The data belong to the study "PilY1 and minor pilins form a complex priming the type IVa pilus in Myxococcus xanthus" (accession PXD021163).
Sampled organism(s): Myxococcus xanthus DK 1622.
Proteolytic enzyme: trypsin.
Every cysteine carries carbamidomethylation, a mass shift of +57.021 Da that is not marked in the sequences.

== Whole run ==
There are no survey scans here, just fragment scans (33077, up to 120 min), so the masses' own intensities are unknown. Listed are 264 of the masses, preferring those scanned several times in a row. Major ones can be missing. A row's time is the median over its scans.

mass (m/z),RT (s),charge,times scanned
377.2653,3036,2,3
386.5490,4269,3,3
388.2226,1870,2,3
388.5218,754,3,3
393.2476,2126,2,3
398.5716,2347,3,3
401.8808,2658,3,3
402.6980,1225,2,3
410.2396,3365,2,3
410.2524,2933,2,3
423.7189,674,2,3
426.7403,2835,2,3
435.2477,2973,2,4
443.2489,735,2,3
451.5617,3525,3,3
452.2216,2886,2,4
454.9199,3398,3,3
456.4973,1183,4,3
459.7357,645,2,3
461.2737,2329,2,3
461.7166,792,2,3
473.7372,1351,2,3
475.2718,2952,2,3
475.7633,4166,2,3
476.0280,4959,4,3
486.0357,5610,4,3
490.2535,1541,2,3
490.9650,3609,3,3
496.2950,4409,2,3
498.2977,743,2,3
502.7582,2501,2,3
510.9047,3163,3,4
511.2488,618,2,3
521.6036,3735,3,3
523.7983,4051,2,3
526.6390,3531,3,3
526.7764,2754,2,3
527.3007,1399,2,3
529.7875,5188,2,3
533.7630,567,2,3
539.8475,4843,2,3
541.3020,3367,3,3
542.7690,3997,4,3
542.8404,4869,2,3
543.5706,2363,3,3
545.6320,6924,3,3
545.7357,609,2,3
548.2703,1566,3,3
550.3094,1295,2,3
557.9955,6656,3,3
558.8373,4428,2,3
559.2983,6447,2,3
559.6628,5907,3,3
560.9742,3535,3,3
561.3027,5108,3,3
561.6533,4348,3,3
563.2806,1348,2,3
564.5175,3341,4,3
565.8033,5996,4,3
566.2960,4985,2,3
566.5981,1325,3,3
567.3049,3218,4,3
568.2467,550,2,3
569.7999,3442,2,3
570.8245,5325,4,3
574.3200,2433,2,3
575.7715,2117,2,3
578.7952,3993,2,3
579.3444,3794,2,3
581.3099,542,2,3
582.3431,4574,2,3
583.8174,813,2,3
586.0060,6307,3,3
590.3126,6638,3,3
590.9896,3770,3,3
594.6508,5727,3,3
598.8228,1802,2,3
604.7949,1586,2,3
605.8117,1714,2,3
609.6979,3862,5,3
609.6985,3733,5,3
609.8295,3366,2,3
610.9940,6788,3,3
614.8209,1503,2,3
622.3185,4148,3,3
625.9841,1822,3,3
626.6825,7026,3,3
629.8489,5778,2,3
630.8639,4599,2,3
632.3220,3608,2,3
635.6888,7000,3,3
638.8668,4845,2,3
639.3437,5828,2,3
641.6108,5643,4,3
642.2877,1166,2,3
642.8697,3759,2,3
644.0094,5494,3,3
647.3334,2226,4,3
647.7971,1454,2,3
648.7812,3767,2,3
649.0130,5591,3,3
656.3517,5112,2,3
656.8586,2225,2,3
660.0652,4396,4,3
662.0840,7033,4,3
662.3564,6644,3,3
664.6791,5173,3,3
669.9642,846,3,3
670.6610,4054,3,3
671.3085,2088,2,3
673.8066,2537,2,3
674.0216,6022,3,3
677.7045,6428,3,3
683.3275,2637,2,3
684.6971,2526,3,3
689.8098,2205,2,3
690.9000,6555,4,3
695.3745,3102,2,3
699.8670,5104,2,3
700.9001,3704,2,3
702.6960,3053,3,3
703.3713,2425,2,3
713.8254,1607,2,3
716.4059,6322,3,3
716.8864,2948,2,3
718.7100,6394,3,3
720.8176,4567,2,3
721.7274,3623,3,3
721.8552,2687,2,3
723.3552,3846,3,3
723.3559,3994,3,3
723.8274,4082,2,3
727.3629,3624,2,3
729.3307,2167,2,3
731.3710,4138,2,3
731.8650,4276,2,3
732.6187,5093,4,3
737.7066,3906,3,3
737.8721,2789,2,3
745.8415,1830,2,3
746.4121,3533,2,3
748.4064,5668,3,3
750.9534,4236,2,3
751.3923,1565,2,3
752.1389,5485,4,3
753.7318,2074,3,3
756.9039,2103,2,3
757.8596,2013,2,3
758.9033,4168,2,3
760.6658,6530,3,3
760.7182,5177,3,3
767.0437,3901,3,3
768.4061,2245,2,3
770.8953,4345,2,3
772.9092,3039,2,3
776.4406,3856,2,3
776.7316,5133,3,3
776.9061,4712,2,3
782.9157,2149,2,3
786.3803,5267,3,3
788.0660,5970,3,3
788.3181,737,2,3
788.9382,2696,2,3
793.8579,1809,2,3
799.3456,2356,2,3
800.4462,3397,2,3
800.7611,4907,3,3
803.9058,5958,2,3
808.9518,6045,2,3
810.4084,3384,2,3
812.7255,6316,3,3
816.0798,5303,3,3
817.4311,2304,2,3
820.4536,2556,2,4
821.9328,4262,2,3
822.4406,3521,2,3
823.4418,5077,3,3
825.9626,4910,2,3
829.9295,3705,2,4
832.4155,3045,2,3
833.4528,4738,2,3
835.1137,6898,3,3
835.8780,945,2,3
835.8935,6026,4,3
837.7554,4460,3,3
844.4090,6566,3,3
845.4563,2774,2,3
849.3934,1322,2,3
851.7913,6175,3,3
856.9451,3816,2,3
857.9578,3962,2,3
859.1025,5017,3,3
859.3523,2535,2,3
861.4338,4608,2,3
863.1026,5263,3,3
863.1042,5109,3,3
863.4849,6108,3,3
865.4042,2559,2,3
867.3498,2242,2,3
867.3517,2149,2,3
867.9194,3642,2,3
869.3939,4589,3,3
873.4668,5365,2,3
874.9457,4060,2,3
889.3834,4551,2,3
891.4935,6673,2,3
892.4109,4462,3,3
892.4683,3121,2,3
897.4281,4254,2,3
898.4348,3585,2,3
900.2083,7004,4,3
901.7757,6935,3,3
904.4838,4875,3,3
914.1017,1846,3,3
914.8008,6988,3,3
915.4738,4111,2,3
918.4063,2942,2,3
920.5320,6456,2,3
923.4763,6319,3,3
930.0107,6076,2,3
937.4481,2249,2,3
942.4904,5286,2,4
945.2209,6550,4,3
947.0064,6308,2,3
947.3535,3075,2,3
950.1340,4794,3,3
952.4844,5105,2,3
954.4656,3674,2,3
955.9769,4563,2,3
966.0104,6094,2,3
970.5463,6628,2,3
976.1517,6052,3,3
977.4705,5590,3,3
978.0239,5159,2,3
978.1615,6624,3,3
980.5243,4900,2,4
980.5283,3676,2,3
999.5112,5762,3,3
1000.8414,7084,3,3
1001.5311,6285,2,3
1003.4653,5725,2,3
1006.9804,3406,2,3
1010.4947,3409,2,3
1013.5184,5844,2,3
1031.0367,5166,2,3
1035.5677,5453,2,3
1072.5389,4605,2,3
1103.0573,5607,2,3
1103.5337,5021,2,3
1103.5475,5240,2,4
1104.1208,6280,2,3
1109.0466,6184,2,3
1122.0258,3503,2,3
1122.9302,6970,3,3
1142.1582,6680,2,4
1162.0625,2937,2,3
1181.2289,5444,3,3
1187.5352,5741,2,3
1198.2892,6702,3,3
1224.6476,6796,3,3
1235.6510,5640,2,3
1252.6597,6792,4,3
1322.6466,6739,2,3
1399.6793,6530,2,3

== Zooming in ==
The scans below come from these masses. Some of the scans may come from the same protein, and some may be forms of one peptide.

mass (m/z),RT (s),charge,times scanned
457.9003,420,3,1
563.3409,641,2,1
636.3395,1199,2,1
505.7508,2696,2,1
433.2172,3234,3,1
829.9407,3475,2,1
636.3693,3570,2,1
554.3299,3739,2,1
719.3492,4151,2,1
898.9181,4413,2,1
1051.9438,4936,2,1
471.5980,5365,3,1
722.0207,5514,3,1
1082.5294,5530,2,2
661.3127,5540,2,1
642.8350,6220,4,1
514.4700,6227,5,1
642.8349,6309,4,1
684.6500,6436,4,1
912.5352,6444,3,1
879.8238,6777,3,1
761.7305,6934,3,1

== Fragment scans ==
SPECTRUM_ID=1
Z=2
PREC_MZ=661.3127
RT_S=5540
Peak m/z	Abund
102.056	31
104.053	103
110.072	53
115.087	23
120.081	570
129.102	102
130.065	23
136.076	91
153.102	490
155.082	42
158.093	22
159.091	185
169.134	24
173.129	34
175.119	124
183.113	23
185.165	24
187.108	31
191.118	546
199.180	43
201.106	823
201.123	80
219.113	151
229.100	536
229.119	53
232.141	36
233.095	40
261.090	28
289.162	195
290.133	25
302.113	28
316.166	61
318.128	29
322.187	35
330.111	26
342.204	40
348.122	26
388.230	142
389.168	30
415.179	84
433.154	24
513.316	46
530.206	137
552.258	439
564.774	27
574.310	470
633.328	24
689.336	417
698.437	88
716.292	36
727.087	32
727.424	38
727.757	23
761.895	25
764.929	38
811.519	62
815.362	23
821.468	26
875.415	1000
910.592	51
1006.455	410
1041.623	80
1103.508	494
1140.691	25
Identified fragments: 875.415: y7, 201.106: internal PM-CO, 120.081: immonium F, 191.118: a2, 229.100: internal PM, 1103.508: y9, 574.310: y5, 552.258: y9++, 689.336: y6, 1006.455: y8, 289.162: y3, 159.091: immonium W, 219.113: b2, 388.230: y4, 530.206: internal PMWD, 175.119: y1, 104.053: immonium M, 415.179: internal PMW, 316.166: b3, 232.141: y2, 318.128: internal MW, 302.113: internal WD, 290.133: internal MW-CO, 433.154: internal MWD, 158.093: y1-NH3
Match: AFPMWDWVGGR [99%]
Another precursor seems to contribute: LDIISSDVVMVLGKPQIR, charge 3, m/z 661.72; its peaks: 229.119: b2, 342.204: b3, 513.316: y4, 811.519: y7, 1041.623: y9, 1140.691: y10

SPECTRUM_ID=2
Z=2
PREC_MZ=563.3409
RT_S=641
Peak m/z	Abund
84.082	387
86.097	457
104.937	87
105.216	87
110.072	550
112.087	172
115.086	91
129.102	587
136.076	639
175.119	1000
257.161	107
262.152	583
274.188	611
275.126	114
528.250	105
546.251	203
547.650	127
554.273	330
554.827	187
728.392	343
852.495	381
Identified fragments: 175.119: y1, 274.188: y2, 86.097: immonium L/I, 84.082: immonium K-NH3, 852.495: b7, 728.392: y6, 554.827: prec-NH3++, 112.087: immonium R-NH3, 257.161: y2-NH3
Match: LKRPVEEVR [90%]

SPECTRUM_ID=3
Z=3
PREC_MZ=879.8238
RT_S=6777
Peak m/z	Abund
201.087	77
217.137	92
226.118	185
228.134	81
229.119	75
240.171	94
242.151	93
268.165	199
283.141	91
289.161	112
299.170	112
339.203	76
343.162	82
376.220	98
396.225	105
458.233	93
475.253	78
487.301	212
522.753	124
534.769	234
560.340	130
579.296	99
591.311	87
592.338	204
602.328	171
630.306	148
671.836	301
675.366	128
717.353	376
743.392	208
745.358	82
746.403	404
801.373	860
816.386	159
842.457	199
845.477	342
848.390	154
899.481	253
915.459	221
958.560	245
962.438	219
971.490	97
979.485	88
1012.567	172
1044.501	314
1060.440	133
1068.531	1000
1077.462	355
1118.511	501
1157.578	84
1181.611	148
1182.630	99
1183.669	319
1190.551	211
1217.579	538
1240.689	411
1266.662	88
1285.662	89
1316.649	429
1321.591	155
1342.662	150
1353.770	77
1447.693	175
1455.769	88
Identified fragments: 1240.689: y13, 746.403: y8, 845.477: y9, 1183.669: y12, 899.481: b8, 958.560: y10, 743.392: b6, 592.338: y12++, 268.165: internal LGP, 842.457: b7, 1012.567: b9, 630.306: b5, 560.340: y6, 675.366: y7, 396.225: internal LGPQ, 376.220: y4, 242.151: internal ALG, 283.141: internal GPQ, 1266.662: b13-H2O, 228.134: internal GIG, 1353.770: y14, 339.203: internal PQL
Match: FTHMLIVGIGGSALGPQLVADALGTAK [99%]

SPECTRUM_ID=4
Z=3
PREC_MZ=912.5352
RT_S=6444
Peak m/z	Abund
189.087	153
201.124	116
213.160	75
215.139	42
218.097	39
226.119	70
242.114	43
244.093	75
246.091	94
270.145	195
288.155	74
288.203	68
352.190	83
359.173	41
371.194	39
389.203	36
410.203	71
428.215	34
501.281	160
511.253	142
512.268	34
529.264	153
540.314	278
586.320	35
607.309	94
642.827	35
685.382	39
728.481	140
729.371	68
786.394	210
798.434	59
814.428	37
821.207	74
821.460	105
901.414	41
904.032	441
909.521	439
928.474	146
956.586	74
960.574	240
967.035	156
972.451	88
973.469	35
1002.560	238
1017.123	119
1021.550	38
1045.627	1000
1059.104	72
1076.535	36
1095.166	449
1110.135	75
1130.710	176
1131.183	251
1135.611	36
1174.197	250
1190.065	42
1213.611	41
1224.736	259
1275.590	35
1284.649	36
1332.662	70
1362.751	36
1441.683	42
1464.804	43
Identified fragments: 1045.627: y20++, 1095.166: y21++, 904.032: y17++, 1224.736: y24++, 1174.197: y23++, 960.574: y18++, 270.145: b3-H2O, 529.264: b6-H2O, 189.087: b2, 728.481: y7, 1017.123: y19++, 201.124: internal VT, 288.155: b3, 956.586: y9, 798.434: b9-H2O, 371.194: b4-H2O, 389.203: b4
Match: TSVTSAVGLLPARLQGLDIDALLKGAR [90%]

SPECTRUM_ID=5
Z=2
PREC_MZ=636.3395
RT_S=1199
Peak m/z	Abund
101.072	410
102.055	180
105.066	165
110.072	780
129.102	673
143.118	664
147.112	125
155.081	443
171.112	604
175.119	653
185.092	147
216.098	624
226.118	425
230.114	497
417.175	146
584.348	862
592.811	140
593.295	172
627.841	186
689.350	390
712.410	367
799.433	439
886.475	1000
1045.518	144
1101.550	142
Identified fragments: 886.475: y10, 584.348: y6, 143.118: a2, 175.119: y1, 216.098: internal SQ, 171.112: b2, 799.433: y9, 226.118: internal GAP, 101.072: immonium Q, 712.410: y8, 1101.550: y12
Match: AVSQSSGAPLAGAR [90%]

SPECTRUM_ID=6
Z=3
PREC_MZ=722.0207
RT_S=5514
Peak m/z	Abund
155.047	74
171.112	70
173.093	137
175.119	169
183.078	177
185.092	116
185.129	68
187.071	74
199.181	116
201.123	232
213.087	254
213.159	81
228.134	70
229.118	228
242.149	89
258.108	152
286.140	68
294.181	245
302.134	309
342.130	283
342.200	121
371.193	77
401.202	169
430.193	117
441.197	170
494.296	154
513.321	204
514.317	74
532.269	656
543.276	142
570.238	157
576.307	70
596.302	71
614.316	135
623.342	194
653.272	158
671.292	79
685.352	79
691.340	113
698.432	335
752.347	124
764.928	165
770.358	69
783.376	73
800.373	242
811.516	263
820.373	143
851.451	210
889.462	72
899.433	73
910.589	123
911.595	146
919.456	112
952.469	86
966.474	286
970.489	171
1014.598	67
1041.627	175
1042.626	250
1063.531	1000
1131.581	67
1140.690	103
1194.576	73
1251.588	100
Identified fragments: 1063.531: y9, 532.269: y9++, 302.134: b3, 966.474: y8, 342.130: internal PDE, 213.087: internal PD, 294.181: y2, 800.373: b8, 201.123: internal TV, 229.118: internal DI, 851.451: y7, 623.342: y5, 970.489: b10, 441.197: internal PDEV, 570.238: internal PDEVE, 494.296: y4, 258.108: internal EQ, 543.276: b5, 173.093: b2, 614.316: b6, 430.193: b4, 185.092: internal PD-CO, 1251.588: y11, 242.149: internal QL, 952.469: b10-H2O, 685.352: b7, 671.292: internal PDEVET, 371.193: internal EQL, 187.071: internal AD, 1194.576: y10, 596.302: b6-H2O, 171.112: internal IG, 185.129: internal LA, 286.140: internal DIG
Match: TAEQLAADIGMPDEVETVFK [99%]

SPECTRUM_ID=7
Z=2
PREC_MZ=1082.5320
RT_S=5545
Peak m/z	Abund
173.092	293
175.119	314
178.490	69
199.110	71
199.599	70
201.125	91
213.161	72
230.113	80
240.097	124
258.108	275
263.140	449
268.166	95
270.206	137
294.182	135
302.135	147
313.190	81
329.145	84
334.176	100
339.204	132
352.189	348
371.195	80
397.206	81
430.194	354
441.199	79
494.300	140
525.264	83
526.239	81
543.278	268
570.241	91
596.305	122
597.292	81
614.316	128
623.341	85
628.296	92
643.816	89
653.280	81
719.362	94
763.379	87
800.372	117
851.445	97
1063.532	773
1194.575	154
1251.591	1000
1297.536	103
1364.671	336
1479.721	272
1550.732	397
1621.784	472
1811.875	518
The same neutral mass as scan 6, at another charge. Recurring here: scan 6's b8, y2, y4, y5, y7, y9, y10 and y11.
Identified fragments: 1251.591: y11, 1063.532: y9, 1621.784: y15, 1550.732: y14, 430.194: b4, 1364.671: y12, 173.092: b2, 258.108: internal EQ, 1479.721: y13, 543.278: b5, 1194.575: y10, 302.135: b3, 494.300: y4, 294.182: y2, 614.316: b6, 240.097: internal EQ-H2O, 596.305: b6-H2O, 800.372: b8, 851.445: y7, 201.125: internal TV, 570.241: internal PDEVE, 623.341: y5, 329.145: internal AEQ, 525.264: b5-H2O, 313.190: internal QLA, 597.292: b6-NH3, 230.113: internal EQ-CO, 371.195: internal EQL, 441.199: internal PDEV
Match: TAEQLAADIGMPDEVETVFK [99%]

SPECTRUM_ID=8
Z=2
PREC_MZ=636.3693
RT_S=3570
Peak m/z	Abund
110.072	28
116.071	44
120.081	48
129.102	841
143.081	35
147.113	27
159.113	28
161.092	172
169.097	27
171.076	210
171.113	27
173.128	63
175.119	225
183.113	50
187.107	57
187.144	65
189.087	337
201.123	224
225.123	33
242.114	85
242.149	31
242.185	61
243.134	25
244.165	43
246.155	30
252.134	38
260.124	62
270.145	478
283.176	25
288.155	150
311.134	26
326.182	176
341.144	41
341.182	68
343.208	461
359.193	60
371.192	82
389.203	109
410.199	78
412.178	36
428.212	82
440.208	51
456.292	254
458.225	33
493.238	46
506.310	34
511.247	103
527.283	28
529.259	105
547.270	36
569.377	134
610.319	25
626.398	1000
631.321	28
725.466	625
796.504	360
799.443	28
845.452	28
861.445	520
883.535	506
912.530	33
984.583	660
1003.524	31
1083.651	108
Relative to scan 4, this peptide measures about 1463.86 Da lighter. Shared peaks include that scan's b2, b3 and b4.
Identified fragments: 626.398: y6, 984.583: y10, 725.466: y7, 883.535: y9, 270.145: b3-H2O, 343.208: y3, 796.504: y8, 189.087: b2, 456.292: y4, 175.119: y1, 201.123: internal VT, 171.076: b2-H2O, 326.182: y3-NH3, 161.092: a2, 288.155: b3, 569.377: y5, 389.203: b4, 1083.651: y11, 529.259: b6-H2O, 242.114: internal TSA-H2O, 371.192: b4-H2O, 173.128: internal VT-CO, 260.124: internal TSA, 359.193: internal VTSA, 187.107: internal SV, 183.113: internal VT-H2O, 547.270: b6, 458.225: b5-H2O, 246.155: y2, 159.113: internal SV-CO, 171.113: internal AV, 169.097: internal PA
Match: TSVTSAVGLLPAR [99%]

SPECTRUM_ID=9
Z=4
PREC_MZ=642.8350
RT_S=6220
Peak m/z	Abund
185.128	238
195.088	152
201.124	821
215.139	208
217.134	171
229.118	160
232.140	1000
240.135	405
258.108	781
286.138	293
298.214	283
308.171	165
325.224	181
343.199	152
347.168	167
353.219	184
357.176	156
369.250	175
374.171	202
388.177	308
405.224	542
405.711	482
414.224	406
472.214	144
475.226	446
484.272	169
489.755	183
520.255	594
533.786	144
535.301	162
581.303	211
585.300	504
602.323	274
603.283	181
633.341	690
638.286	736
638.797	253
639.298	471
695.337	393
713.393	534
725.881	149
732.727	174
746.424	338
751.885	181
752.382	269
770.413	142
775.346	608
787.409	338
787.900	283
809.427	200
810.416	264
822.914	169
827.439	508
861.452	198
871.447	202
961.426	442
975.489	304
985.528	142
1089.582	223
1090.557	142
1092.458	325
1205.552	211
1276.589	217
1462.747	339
Identified fragments: 232.140: y2, 638.286: y6, 775.346: y7, 713.393: b6, 827.439: b7, 585.300: b5, 405.711: b7-NH3++, 475.226: y5, 961.426: y8, 414.224: b7++, 240.135: internal PAA, 695.337: y12++, 787.409: y14++, 1092.458: y9, 388.177: y7++, 298.214: internal ALL, 752.382: y13++ M+1, 810.416: b7-NH3, 638.797: y11++, 185.128: internal AL, 1276.589: y11, 1205.552: y10, 581.303: y16+++, 871.447: y16++, 809.427: b7-H2O, 353.219: internal PAAL, 489.755: b9-NH3++, 751.885: y13++, 603.283: y10++, 369.250: internal AALL, 822.914: y15++, 347.168: y3, 533.786: b10++, 472.214: b4
Match: ERDALKNPAALLALMWHYAGDGR [99%]

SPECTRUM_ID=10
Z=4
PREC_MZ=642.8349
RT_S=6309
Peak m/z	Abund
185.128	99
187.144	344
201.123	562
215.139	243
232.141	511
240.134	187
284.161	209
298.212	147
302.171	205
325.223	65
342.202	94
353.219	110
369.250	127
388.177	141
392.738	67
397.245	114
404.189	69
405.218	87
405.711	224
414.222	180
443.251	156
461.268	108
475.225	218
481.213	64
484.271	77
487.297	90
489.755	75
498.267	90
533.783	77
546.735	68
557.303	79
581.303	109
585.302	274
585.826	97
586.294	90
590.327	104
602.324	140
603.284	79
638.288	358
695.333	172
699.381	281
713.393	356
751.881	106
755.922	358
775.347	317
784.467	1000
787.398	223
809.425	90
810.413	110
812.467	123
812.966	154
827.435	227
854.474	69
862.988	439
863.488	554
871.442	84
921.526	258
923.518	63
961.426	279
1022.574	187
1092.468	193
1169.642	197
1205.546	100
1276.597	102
The same precursor as scan 9. Recurring here: scan 9's y10, y10++, y11, y12++, y13++, y14++, y16++ and y16+++.
Identified fragments: 232.141: y2, 638.288: y6, 713.393: b6, 775.347: y7, 961.426: y8, 585.302: b5, 827.435: b7, 405.711: b7-NH3++, 787.398: y14++, 475.225: y5, 1092.468: y9, 240.134: internal PAA, 414.222: b7++, 695.333: y12++, 298.212: internal ALL, 388.177: y7++, 369.250: internal AALL, 353.219: internal PAAL, 810.413: b7-NH3, 581.303: y16+++, 751.881: y13++, 590.327: b11++, 1276.597: y11, 1205.546: y10, 185.128: internal AL, 498.267: b9++, 809.425: b7-H2O, 405.218: b7-H2O++, 871.442: y16++, 603.284: y10++, 557.303: a5, 533.783: b10++, 489.755: b9-NH3++, 404.189: y4, 546.735: y9++, 481.213: y8++
Match: ERDALKNPAALLALMWHYAGDGR [99%]
Another precursor seems to contribute: TVTLLDIFTHPTVGALAR, charge 3, m/z 642.37; its peaks: 201.123: b2, 302.171: b3, 487.297: y5, 784.467: y8, 921.526: y9, 1022.574: y10, 1169.642: y11

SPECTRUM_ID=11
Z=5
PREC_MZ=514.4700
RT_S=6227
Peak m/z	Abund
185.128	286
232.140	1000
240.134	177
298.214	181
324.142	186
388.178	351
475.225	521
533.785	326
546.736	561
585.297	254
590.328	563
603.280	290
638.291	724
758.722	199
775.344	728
The same neutral mass as scan 9, at another charge and at about the same time. The peaks in common include that scan's b5, b10++, y2, y5, y6, y7, y7++ and y10++.
Identified fragments: 232.140: y2, 775.344: y7, 638.291: y6, 590.328: b11++, 546.736: y9++, 475.225: y5, 388.178: y7++, 533.785: b10++, 603.280: y10++, 185.128: internal AL, 585.297: b5, 324.142: internal WH, 298.214: internal ALL, 240.134: internal PAA
Match: ERDALKNPAALLALMWHYAGDGR [90%]

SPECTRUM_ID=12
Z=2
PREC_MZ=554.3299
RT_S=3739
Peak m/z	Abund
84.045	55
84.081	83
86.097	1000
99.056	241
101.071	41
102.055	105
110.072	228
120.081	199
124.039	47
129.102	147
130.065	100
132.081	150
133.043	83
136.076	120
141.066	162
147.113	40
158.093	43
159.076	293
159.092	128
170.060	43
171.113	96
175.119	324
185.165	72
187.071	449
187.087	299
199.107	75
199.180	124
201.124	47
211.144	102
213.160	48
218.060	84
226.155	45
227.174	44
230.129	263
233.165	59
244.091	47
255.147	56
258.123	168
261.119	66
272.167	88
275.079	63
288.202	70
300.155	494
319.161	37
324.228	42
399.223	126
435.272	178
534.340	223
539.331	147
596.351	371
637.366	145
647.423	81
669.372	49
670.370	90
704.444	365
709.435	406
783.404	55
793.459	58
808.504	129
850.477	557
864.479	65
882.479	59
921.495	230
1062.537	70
Identified fragments: 86.097: immonium L/I, 300.155: b3, 187.071: b2, 709.435: y7, 596.351: y6, 175.119: y1, 159.076: a2, 539.331: y5, 808.504: y8, 399.223: b4, 255.147: y2-NH3, 158.093: y1-NH3
Match: DALVIGPGIPR [99%]
Another precursor seems to contribute: GEGCGLVFLR, charge 2, m/z 554.28; its peaks: 244.091: b3, 288.202: y2, 435.272: y3, 534.340: y4, 647.423: y5, 704.444: y6, 864.479: y7, 921.495: y8

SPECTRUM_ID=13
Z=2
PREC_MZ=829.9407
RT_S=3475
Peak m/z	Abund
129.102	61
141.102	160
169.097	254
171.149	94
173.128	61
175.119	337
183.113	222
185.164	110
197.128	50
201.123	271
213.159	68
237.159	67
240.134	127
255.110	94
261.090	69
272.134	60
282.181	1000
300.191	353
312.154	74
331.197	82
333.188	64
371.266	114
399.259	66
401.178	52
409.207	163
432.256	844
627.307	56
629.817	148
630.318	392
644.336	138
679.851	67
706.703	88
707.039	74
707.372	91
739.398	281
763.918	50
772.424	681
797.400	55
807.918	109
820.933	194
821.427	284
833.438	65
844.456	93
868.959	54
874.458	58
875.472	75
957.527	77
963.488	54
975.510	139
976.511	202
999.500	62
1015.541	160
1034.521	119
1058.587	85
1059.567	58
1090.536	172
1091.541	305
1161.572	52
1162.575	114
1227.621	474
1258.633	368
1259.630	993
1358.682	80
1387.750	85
Identified fragments: 432.256: y4, 772.424: y14++, 1227.621: b11, 175.119: y1, 821.427: prec-NH3++, 820.933: prec-H2O++, 1015.541: b9, 644.336: y6, 255.110: b2-NH3, 844.456: y8, 1058.587: y10, 1387.750: y13, 957.527: y9, 312.154: internal VPD, 333.188: y3, 272.134: b2, 627.307: y6-NH3, 401.178: b3, 763.918: y14-NH3++
Match: DRESLTLTVPDVSAR [99%]

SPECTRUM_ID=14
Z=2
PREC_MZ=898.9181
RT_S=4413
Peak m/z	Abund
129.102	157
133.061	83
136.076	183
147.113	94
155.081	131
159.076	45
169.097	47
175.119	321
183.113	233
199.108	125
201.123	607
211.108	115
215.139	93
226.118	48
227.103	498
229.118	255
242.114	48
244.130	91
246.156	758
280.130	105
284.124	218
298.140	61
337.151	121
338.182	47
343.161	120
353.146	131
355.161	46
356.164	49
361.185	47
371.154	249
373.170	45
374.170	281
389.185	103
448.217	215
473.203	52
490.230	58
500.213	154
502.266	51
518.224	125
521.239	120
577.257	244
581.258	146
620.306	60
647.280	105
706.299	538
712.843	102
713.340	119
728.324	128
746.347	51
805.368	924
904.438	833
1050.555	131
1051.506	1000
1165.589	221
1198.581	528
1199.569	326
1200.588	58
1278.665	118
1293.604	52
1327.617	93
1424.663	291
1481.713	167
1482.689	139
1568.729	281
Identified fragments: 1051.506: y9, 805.368: y7, 904.438: y8, 246.156: y2, 201.123: a2, 706.299: y6, 1198.581: y10, 227.103: internal PE, 175.119: y1, 1424.663: y12, 1568.729: y14, 374.170: internal PEF, 229.118: b2, 371.154: internal SGPE, 577.257: y5, 284.124: internal GPE, 448.217: y4, 1481.713: y13, 581.258: b6-H2O, 155.081: internal GP, 728.324: b7-H2O, 199.108: internal PE-CO, 521.239: internal PEFF, 713.340: y12++ M+1, 211.108: b2-H2O, 712.843: y12++, 1327.617: y11, 244.130: internal VSG, 298.140: b3-H2O, 620.306: internal PEFFV, 746.347: b7, 356.164: internal PEF-H2O, 226.118: internal VSG-H2O, 242.114: internal SGP, 361.185: y3, 355.161: b4-H2O, 373.170: b4
Match: EVSGPEFFVVEESDAR [99%]

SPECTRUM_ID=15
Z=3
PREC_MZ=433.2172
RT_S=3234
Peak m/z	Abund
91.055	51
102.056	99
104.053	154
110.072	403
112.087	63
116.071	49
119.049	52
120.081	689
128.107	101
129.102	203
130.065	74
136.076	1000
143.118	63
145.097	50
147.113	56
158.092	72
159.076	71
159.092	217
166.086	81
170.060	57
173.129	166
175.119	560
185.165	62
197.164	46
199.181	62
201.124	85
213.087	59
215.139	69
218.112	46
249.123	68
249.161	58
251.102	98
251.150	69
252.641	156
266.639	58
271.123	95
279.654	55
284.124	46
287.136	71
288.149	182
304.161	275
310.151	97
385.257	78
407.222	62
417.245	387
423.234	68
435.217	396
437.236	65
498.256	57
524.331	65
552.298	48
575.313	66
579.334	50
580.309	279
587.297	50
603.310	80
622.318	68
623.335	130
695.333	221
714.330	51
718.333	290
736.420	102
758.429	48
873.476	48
Identified fragments: 136.076: immonium Y, 120.081: immonium F, 175.119: y1, 435.217: b3, 417.245: y3, 718.333: b6, 580.309: y4, 304.161: y2, 695.333: y5, 288.149: b2, 104.053: immonium M, 102.056: immonium E, 271.123: b2-NH3, 603.310: b5, 158.092: y1-NH3, 287.136: y2-NH3, 575.313: a5, 112.087: immonium R-NH3, 407.222: a3, 266.639: b4++, 284.124: internal PAD, 218.112: b3++
Match: MRFPADYLER [99%]
Another precursor seems to contribute: VTPEHLAFMVR, charge 3, m/z 433.90; its peaks: 201.124: b2, 552.298: y4, 623.335: y5, 736.420: y6, 873.476: y7

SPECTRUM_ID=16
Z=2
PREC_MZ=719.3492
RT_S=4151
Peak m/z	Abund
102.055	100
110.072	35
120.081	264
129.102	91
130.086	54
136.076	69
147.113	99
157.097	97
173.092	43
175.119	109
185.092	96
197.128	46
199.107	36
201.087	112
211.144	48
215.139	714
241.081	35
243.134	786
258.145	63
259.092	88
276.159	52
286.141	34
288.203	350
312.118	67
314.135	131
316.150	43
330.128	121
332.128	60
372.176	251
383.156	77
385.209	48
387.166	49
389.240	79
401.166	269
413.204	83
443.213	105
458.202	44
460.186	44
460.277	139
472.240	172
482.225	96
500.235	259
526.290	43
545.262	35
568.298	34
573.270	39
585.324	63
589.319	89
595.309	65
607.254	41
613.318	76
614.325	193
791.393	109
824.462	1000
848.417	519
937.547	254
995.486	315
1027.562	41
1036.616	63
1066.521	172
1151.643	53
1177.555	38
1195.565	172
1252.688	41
Identified fragments: 243.134: b2, 215.139: a2, 848.417: y8, 995.486: y9, 120.081: immonium F, 372.176: b3, 1066.521: y10, 1195.565: y11, 460.277: y4, 330.128: internal EEA, 201.087: internal EA, 791.393: y7, 443.213: b4, 102.055: immonium E, 147.113: y1, 129.102: y1-H2O, 589.319: y5, 259.092: internal EE, 389.240: y3, 312.118: internal EEA-H2O, 258.145: y2-H2O, 332.128: internal AME, 130.086: y1-NH3, 276.159: y2, 173.092: internal EA-CO, 1177.555: y11-H2O, 241.081: internal EE-H2O
Match: LEEAFGAMEALEK [99%]
Another precursor seems to contribute: SPTDVLPLPGGDIR, charge 2, m/z 718.89; its peaks: 175.119: y1, 185.092: b2, 286.141: b3, 288.203: y2, 401.166: b4, 500.235: b5, 613.318: b6, 614.325: y6, 824.462: y8, 937.547: y9, 1036.616: y10, 1151.643: y11, 1252.688: y12

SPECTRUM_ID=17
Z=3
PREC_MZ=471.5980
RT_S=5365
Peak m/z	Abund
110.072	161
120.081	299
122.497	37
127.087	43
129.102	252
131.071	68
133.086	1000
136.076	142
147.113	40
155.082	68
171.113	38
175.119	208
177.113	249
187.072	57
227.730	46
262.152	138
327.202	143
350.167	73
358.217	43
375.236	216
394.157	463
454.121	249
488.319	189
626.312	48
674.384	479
Identified fragments: 674.384: y6, 375.236: y3, 175.119: y1, 488.319: y4, 262.152: y2, 155.082: b2, 626.312: b7, 127.087: a2
Match: GPETGALIGELLSR [99%]

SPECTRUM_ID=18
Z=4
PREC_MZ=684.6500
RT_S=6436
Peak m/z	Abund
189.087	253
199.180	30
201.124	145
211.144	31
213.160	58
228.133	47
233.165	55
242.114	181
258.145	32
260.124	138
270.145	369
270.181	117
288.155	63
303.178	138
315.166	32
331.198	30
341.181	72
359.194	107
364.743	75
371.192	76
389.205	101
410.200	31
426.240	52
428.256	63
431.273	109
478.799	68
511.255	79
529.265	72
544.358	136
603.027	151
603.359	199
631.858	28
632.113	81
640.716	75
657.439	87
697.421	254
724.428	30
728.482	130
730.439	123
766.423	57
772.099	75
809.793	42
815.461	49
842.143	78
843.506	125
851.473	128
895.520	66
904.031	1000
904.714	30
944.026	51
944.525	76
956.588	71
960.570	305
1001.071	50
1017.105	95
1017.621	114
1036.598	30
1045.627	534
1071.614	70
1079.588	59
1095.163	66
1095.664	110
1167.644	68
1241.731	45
Same neutral mass as scan 4, at another charge and at about the same time. Recurring here: scan 4's b3, b4, y7, y9, y17++, y18++, y20++ and y21++.
Identified fragments: 904.031: y17++, 1045.627: y20++, 270.145: b3-H2O, 960.570: y18++, 697.421: y20+++, 189.087: b2, 603.359: y17+++ M+1, 242.114: internal TSA-H2O, 603.027: y17+++, 201.124: internal VT, 303.178: y3, 260.124: internal TSA, 544.358: y5, 728.482: y7, 843.506: y8, 730.439: y21+++, 270.181: internal VGL, 1095.664: y21++ M+1, 431.273: y4, 359.194: internal VTSA, 389.205: b4, 657.439: y6, 371.192: b4-H2O, 364.743: y7++, 640.716: y18+++, 529.265: b6-H2O, 956.588: y9, 1071.614: y10, 478.799: y9++, 895.520: y17-NH3++, 1095.163: y21++, 288.155: b3, 228.133: internal AVG, 1241.731: y12, 258.145: internal SAV, 315.166: internal SAVG, 211.144: internal LP
Match: TSVTSAVGLLPARLQGLDIDALLKGAR [99%]

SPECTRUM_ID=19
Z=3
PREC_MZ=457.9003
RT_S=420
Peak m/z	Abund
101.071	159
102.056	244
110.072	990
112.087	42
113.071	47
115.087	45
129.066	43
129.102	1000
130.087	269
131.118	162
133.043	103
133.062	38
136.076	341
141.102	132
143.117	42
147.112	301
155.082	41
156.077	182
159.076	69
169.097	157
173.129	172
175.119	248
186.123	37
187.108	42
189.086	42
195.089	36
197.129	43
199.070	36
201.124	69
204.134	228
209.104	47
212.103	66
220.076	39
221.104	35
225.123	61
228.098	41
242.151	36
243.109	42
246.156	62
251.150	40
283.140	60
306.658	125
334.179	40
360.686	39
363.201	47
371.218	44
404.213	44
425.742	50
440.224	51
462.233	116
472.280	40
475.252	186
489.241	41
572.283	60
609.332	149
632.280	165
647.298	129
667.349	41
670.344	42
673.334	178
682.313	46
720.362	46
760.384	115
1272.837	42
Identified fragments: 129.102: y1-H2O, 110.072: immonium H, 147.112: y1, 130.087: y1-NH3, 102.056: immonium E, 204.134: y2, 475.252: y5, 169.097: b2-NH3, 647.298: b7, 306.658: y6++, 760.384: b8, 440.224: b9-H2O++, 363.201: y7++, 404.213: y4, 187.108: y2-NH3, 186.123: b2
Match: KGTSASDLHAAEGK [99%]

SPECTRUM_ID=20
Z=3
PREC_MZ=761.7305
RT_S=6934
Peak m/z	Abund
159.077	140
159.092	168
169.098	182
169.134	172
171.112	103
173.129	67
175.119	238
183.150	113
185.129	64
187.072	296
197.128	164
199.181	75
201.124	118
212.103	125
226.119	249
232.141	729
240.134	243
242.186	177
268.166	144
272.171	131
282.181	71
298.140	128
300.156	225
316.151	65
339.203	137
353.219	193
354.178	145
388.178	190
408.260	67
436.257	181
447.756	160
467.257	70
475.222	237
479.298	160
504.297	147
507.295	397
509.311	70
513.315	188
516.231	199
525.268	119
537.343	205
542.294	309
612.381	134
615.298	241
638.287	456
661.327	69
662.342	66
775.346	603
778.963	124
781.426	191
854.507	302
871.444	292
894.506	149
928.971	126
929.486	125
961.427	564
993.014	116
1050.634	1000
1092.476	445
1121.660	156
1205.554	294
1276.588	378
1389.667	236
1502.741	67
Against scan 10, the neutral mass is about 285.14 Da lighter. The peaks in common include scan 10's y6, y7, y7++, y8, y9, y10, y11 and y16++. Shifted by that mass, divided by the ion's charge: scan 10's b5 to 300.156 (b3 here), b7 to 542.294 (b5 here), b11++ to 447.756 (b9++ here).
Identified fragments: 232.141: y2, 775.346: y7, 961.427: y8, 638.287: y6, 1092.476: y9, 1276.588: y11, 542.294: b5, 187.072: b2, 1205.554: y10, 871.444: y16++, 240.134: internal PAA, 175.119: y1, 475.222: y5, 1389.667: y12, 300.156: b3, 537.343: internal PAALLA, 353.219: internal PAAL, 781.426: b8, 388.178: y7++, 169.098: internal PA, 242.186: internal LK, 159.092: immonium W, 447.756: b9++, 894.506: b9, 504.297: b10++, 354.178: internal NPAA, 159.077: a2, 212.103: internal NP, 525.268: b5-NH3, 185.129: internal AL
Match: DALKNPAALLALMWHYAGDGR [99%]

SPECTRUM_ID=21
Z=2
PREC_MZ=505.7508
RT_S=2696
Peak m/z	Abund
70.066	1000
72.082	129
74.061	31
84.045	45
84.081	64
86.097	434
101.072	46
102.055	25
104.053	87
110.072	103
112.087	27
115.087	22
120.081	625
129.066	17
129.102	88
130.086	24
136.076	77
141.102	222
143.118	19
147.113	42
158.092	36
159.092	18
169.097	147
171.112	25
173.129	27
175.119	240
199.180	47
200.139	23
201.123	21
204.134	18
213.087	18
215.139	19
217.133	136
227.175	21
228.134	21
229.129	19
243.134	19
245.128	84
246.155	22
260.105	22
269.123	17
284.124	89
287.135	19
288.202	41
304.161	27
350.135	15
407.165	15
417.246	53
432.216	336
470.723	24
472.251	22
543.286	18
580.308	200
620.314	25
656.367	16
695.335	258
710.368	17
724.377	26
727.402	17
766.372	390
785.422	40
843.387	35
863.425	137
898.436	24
Relative to scan 15, this peptide measures about 287.14 Da lighter. The peaks in common include scan 15's y1, y2, y3, y4 and y5.
Identified fragments: 70.066: immonium P, 120.081: immonium F, 86.097: immonium L/I, 766.372: y6, 432.216: y7++, 695.335: y5, 175.119: y1, 141.102: internal PA-CO, 580.308: y4, 169.097: internal PA, 863.425: y7, 217.133: a2, 284.124: internal PAD, 245.128: b2, 136.076: immonium Y, 417.246: y3, 84.045: immonium E-H2O, 158.092: y1-NH3, 112.087: immonium R-NH3, 304.161: y2, 102.055: immonium E, 243.134: internal LE, 215.139: internal LE-CO, 287.135: y2-NH3, 350.135: internal ADY
Match: FPADYLER [99%]

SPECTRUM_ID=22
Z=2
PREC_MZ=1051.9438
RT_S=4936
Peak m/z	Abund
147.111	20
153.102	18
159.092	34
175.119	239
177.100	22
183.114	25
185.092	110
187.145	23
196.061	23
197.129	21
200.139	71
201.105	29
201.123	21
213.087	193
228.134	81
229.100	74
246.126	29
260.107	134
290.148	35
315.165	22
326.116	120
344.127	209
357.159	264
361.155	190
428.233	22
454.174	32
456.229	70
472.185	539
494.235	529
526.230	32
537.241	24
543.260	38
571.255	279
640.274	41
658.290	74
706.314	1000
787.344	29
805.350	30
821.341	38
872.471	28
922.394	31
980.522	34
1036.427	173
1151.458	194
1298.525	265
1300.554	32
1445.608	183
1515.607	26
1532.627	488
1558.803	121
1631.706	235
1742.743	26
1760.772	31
Identified fragments: 706.314: y6, 472.185: b4, 494.235: y4, 1532.627: y13, 571.255: b5, 1298.525: y11, 357.159: internal PMQ, 175.119: y1, 1631.706: y14, 344.127: b3, 1151.458: y10, 213.087: b2, 1445.608: y12, 1036.427: y9, 260.107: internal MQ, 326.116: b3-H2O, 185.092: a2, 228.134: internal QV, 658.290: b6, 229.100: internal PM, 200.139: internal QV-CO, 456.229: internal PMQV, 640.274: b6-H2O, 543.260: a5, 821.341: y7, 290.148: y2, 454.174: b4-H2O, 922.394: y8, 805.350: b7, 787.344: b7-H2O, 201.105: internal PM-CO, 1515.607: y13-NH3, 1742.743: y15-NH3, 315.165: internal QVS
Match: DPMQVSFFDNTDPDGFDR [99%]

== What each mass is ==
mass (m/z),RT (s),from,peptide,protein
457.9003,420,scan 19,KGTSASDLHAAEGK,Uncharacterized protein (Q1D3Q2)
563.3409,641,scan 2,LKRPVEEVR,Uncharacterized protein (Q1D3Q2)
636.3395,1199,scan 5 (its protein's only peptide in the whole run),AVSQSSGAPLAGAR,Carboxypeptidase regulatory-like domain-containing protein (Q1CW05) (rests on one peptide)
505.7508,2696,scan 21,FPADYLER,pgi
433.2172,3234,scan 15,MRFPADYLER,pgi
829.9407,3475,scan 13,DRESLTLTVPDVSAR,pgi
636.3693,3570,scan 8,TSVTSAVGLLPAR,pgi
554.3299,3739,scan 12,DALVIGPGIPR,nnrD
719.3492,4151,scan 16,LEEAFGAMEALEK,pgi
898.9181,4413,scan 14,EVSGPEFFVVEESDAR,nnrD
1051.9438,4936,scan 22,DPMQVSFFDNTDPDGFDR,pgi
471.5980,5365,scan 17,GPETGALIGELLSR,nnrD
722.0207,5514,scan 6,TAEQLAADIGMPDEVETVFK,pgi
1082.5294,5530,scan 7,TAEQLAADIGMPDEVETVFK,pgi
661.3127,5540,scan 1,AFPMWDWVGGR,pgi
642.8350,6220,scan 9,ERDALKNPAALLALMWHYAGDGR,pgi
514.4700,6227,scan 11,ERDALKNPAALLALMWHYAGDGR,pgi
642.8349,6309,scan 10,ERDALKNPAALLALMWHYAGDGR,pgi
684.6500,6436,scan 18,TSVTSAVGLLPARLQGLDIDALLKGAR,pgi
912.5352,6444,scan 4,TSVTSAVGLLPARLQGLDIDALLKGAR,pgi
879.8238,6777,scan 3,FTHMLIVGIGGSALGPQLVADALGTAK,pgi
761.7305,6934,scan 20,DALKNPAALLALMWHYAGDGR,pgi

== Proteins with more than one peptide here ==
- Scans 1, 3, 4, 6, 7, 8, 9, 10, 11, 13, 15, 16, 18, 20, 21 and 22: 12 peptides of Glucose-6-phosphate isomerase (pgi, Q1CX51). These scans cover residues 29-38, 43-55, 114-158, 228-265, 273-295, 407-421 and 481-500 of its 529 residues.
- Scans 2 and 19: 2 peptides of Uncharacterized protein (MXAN_4553, Q1D3Q2). These scans cover residues 30-38 and 149-162 of its 169 residues.
- Scans 12, 14 and 17: 3 peptides of Bifunctional NAD(P)H-hydrate repair enzyme (nnrD, Q1D4A1). These scans cover residues 217-232 and 324-348 of its 511 residues.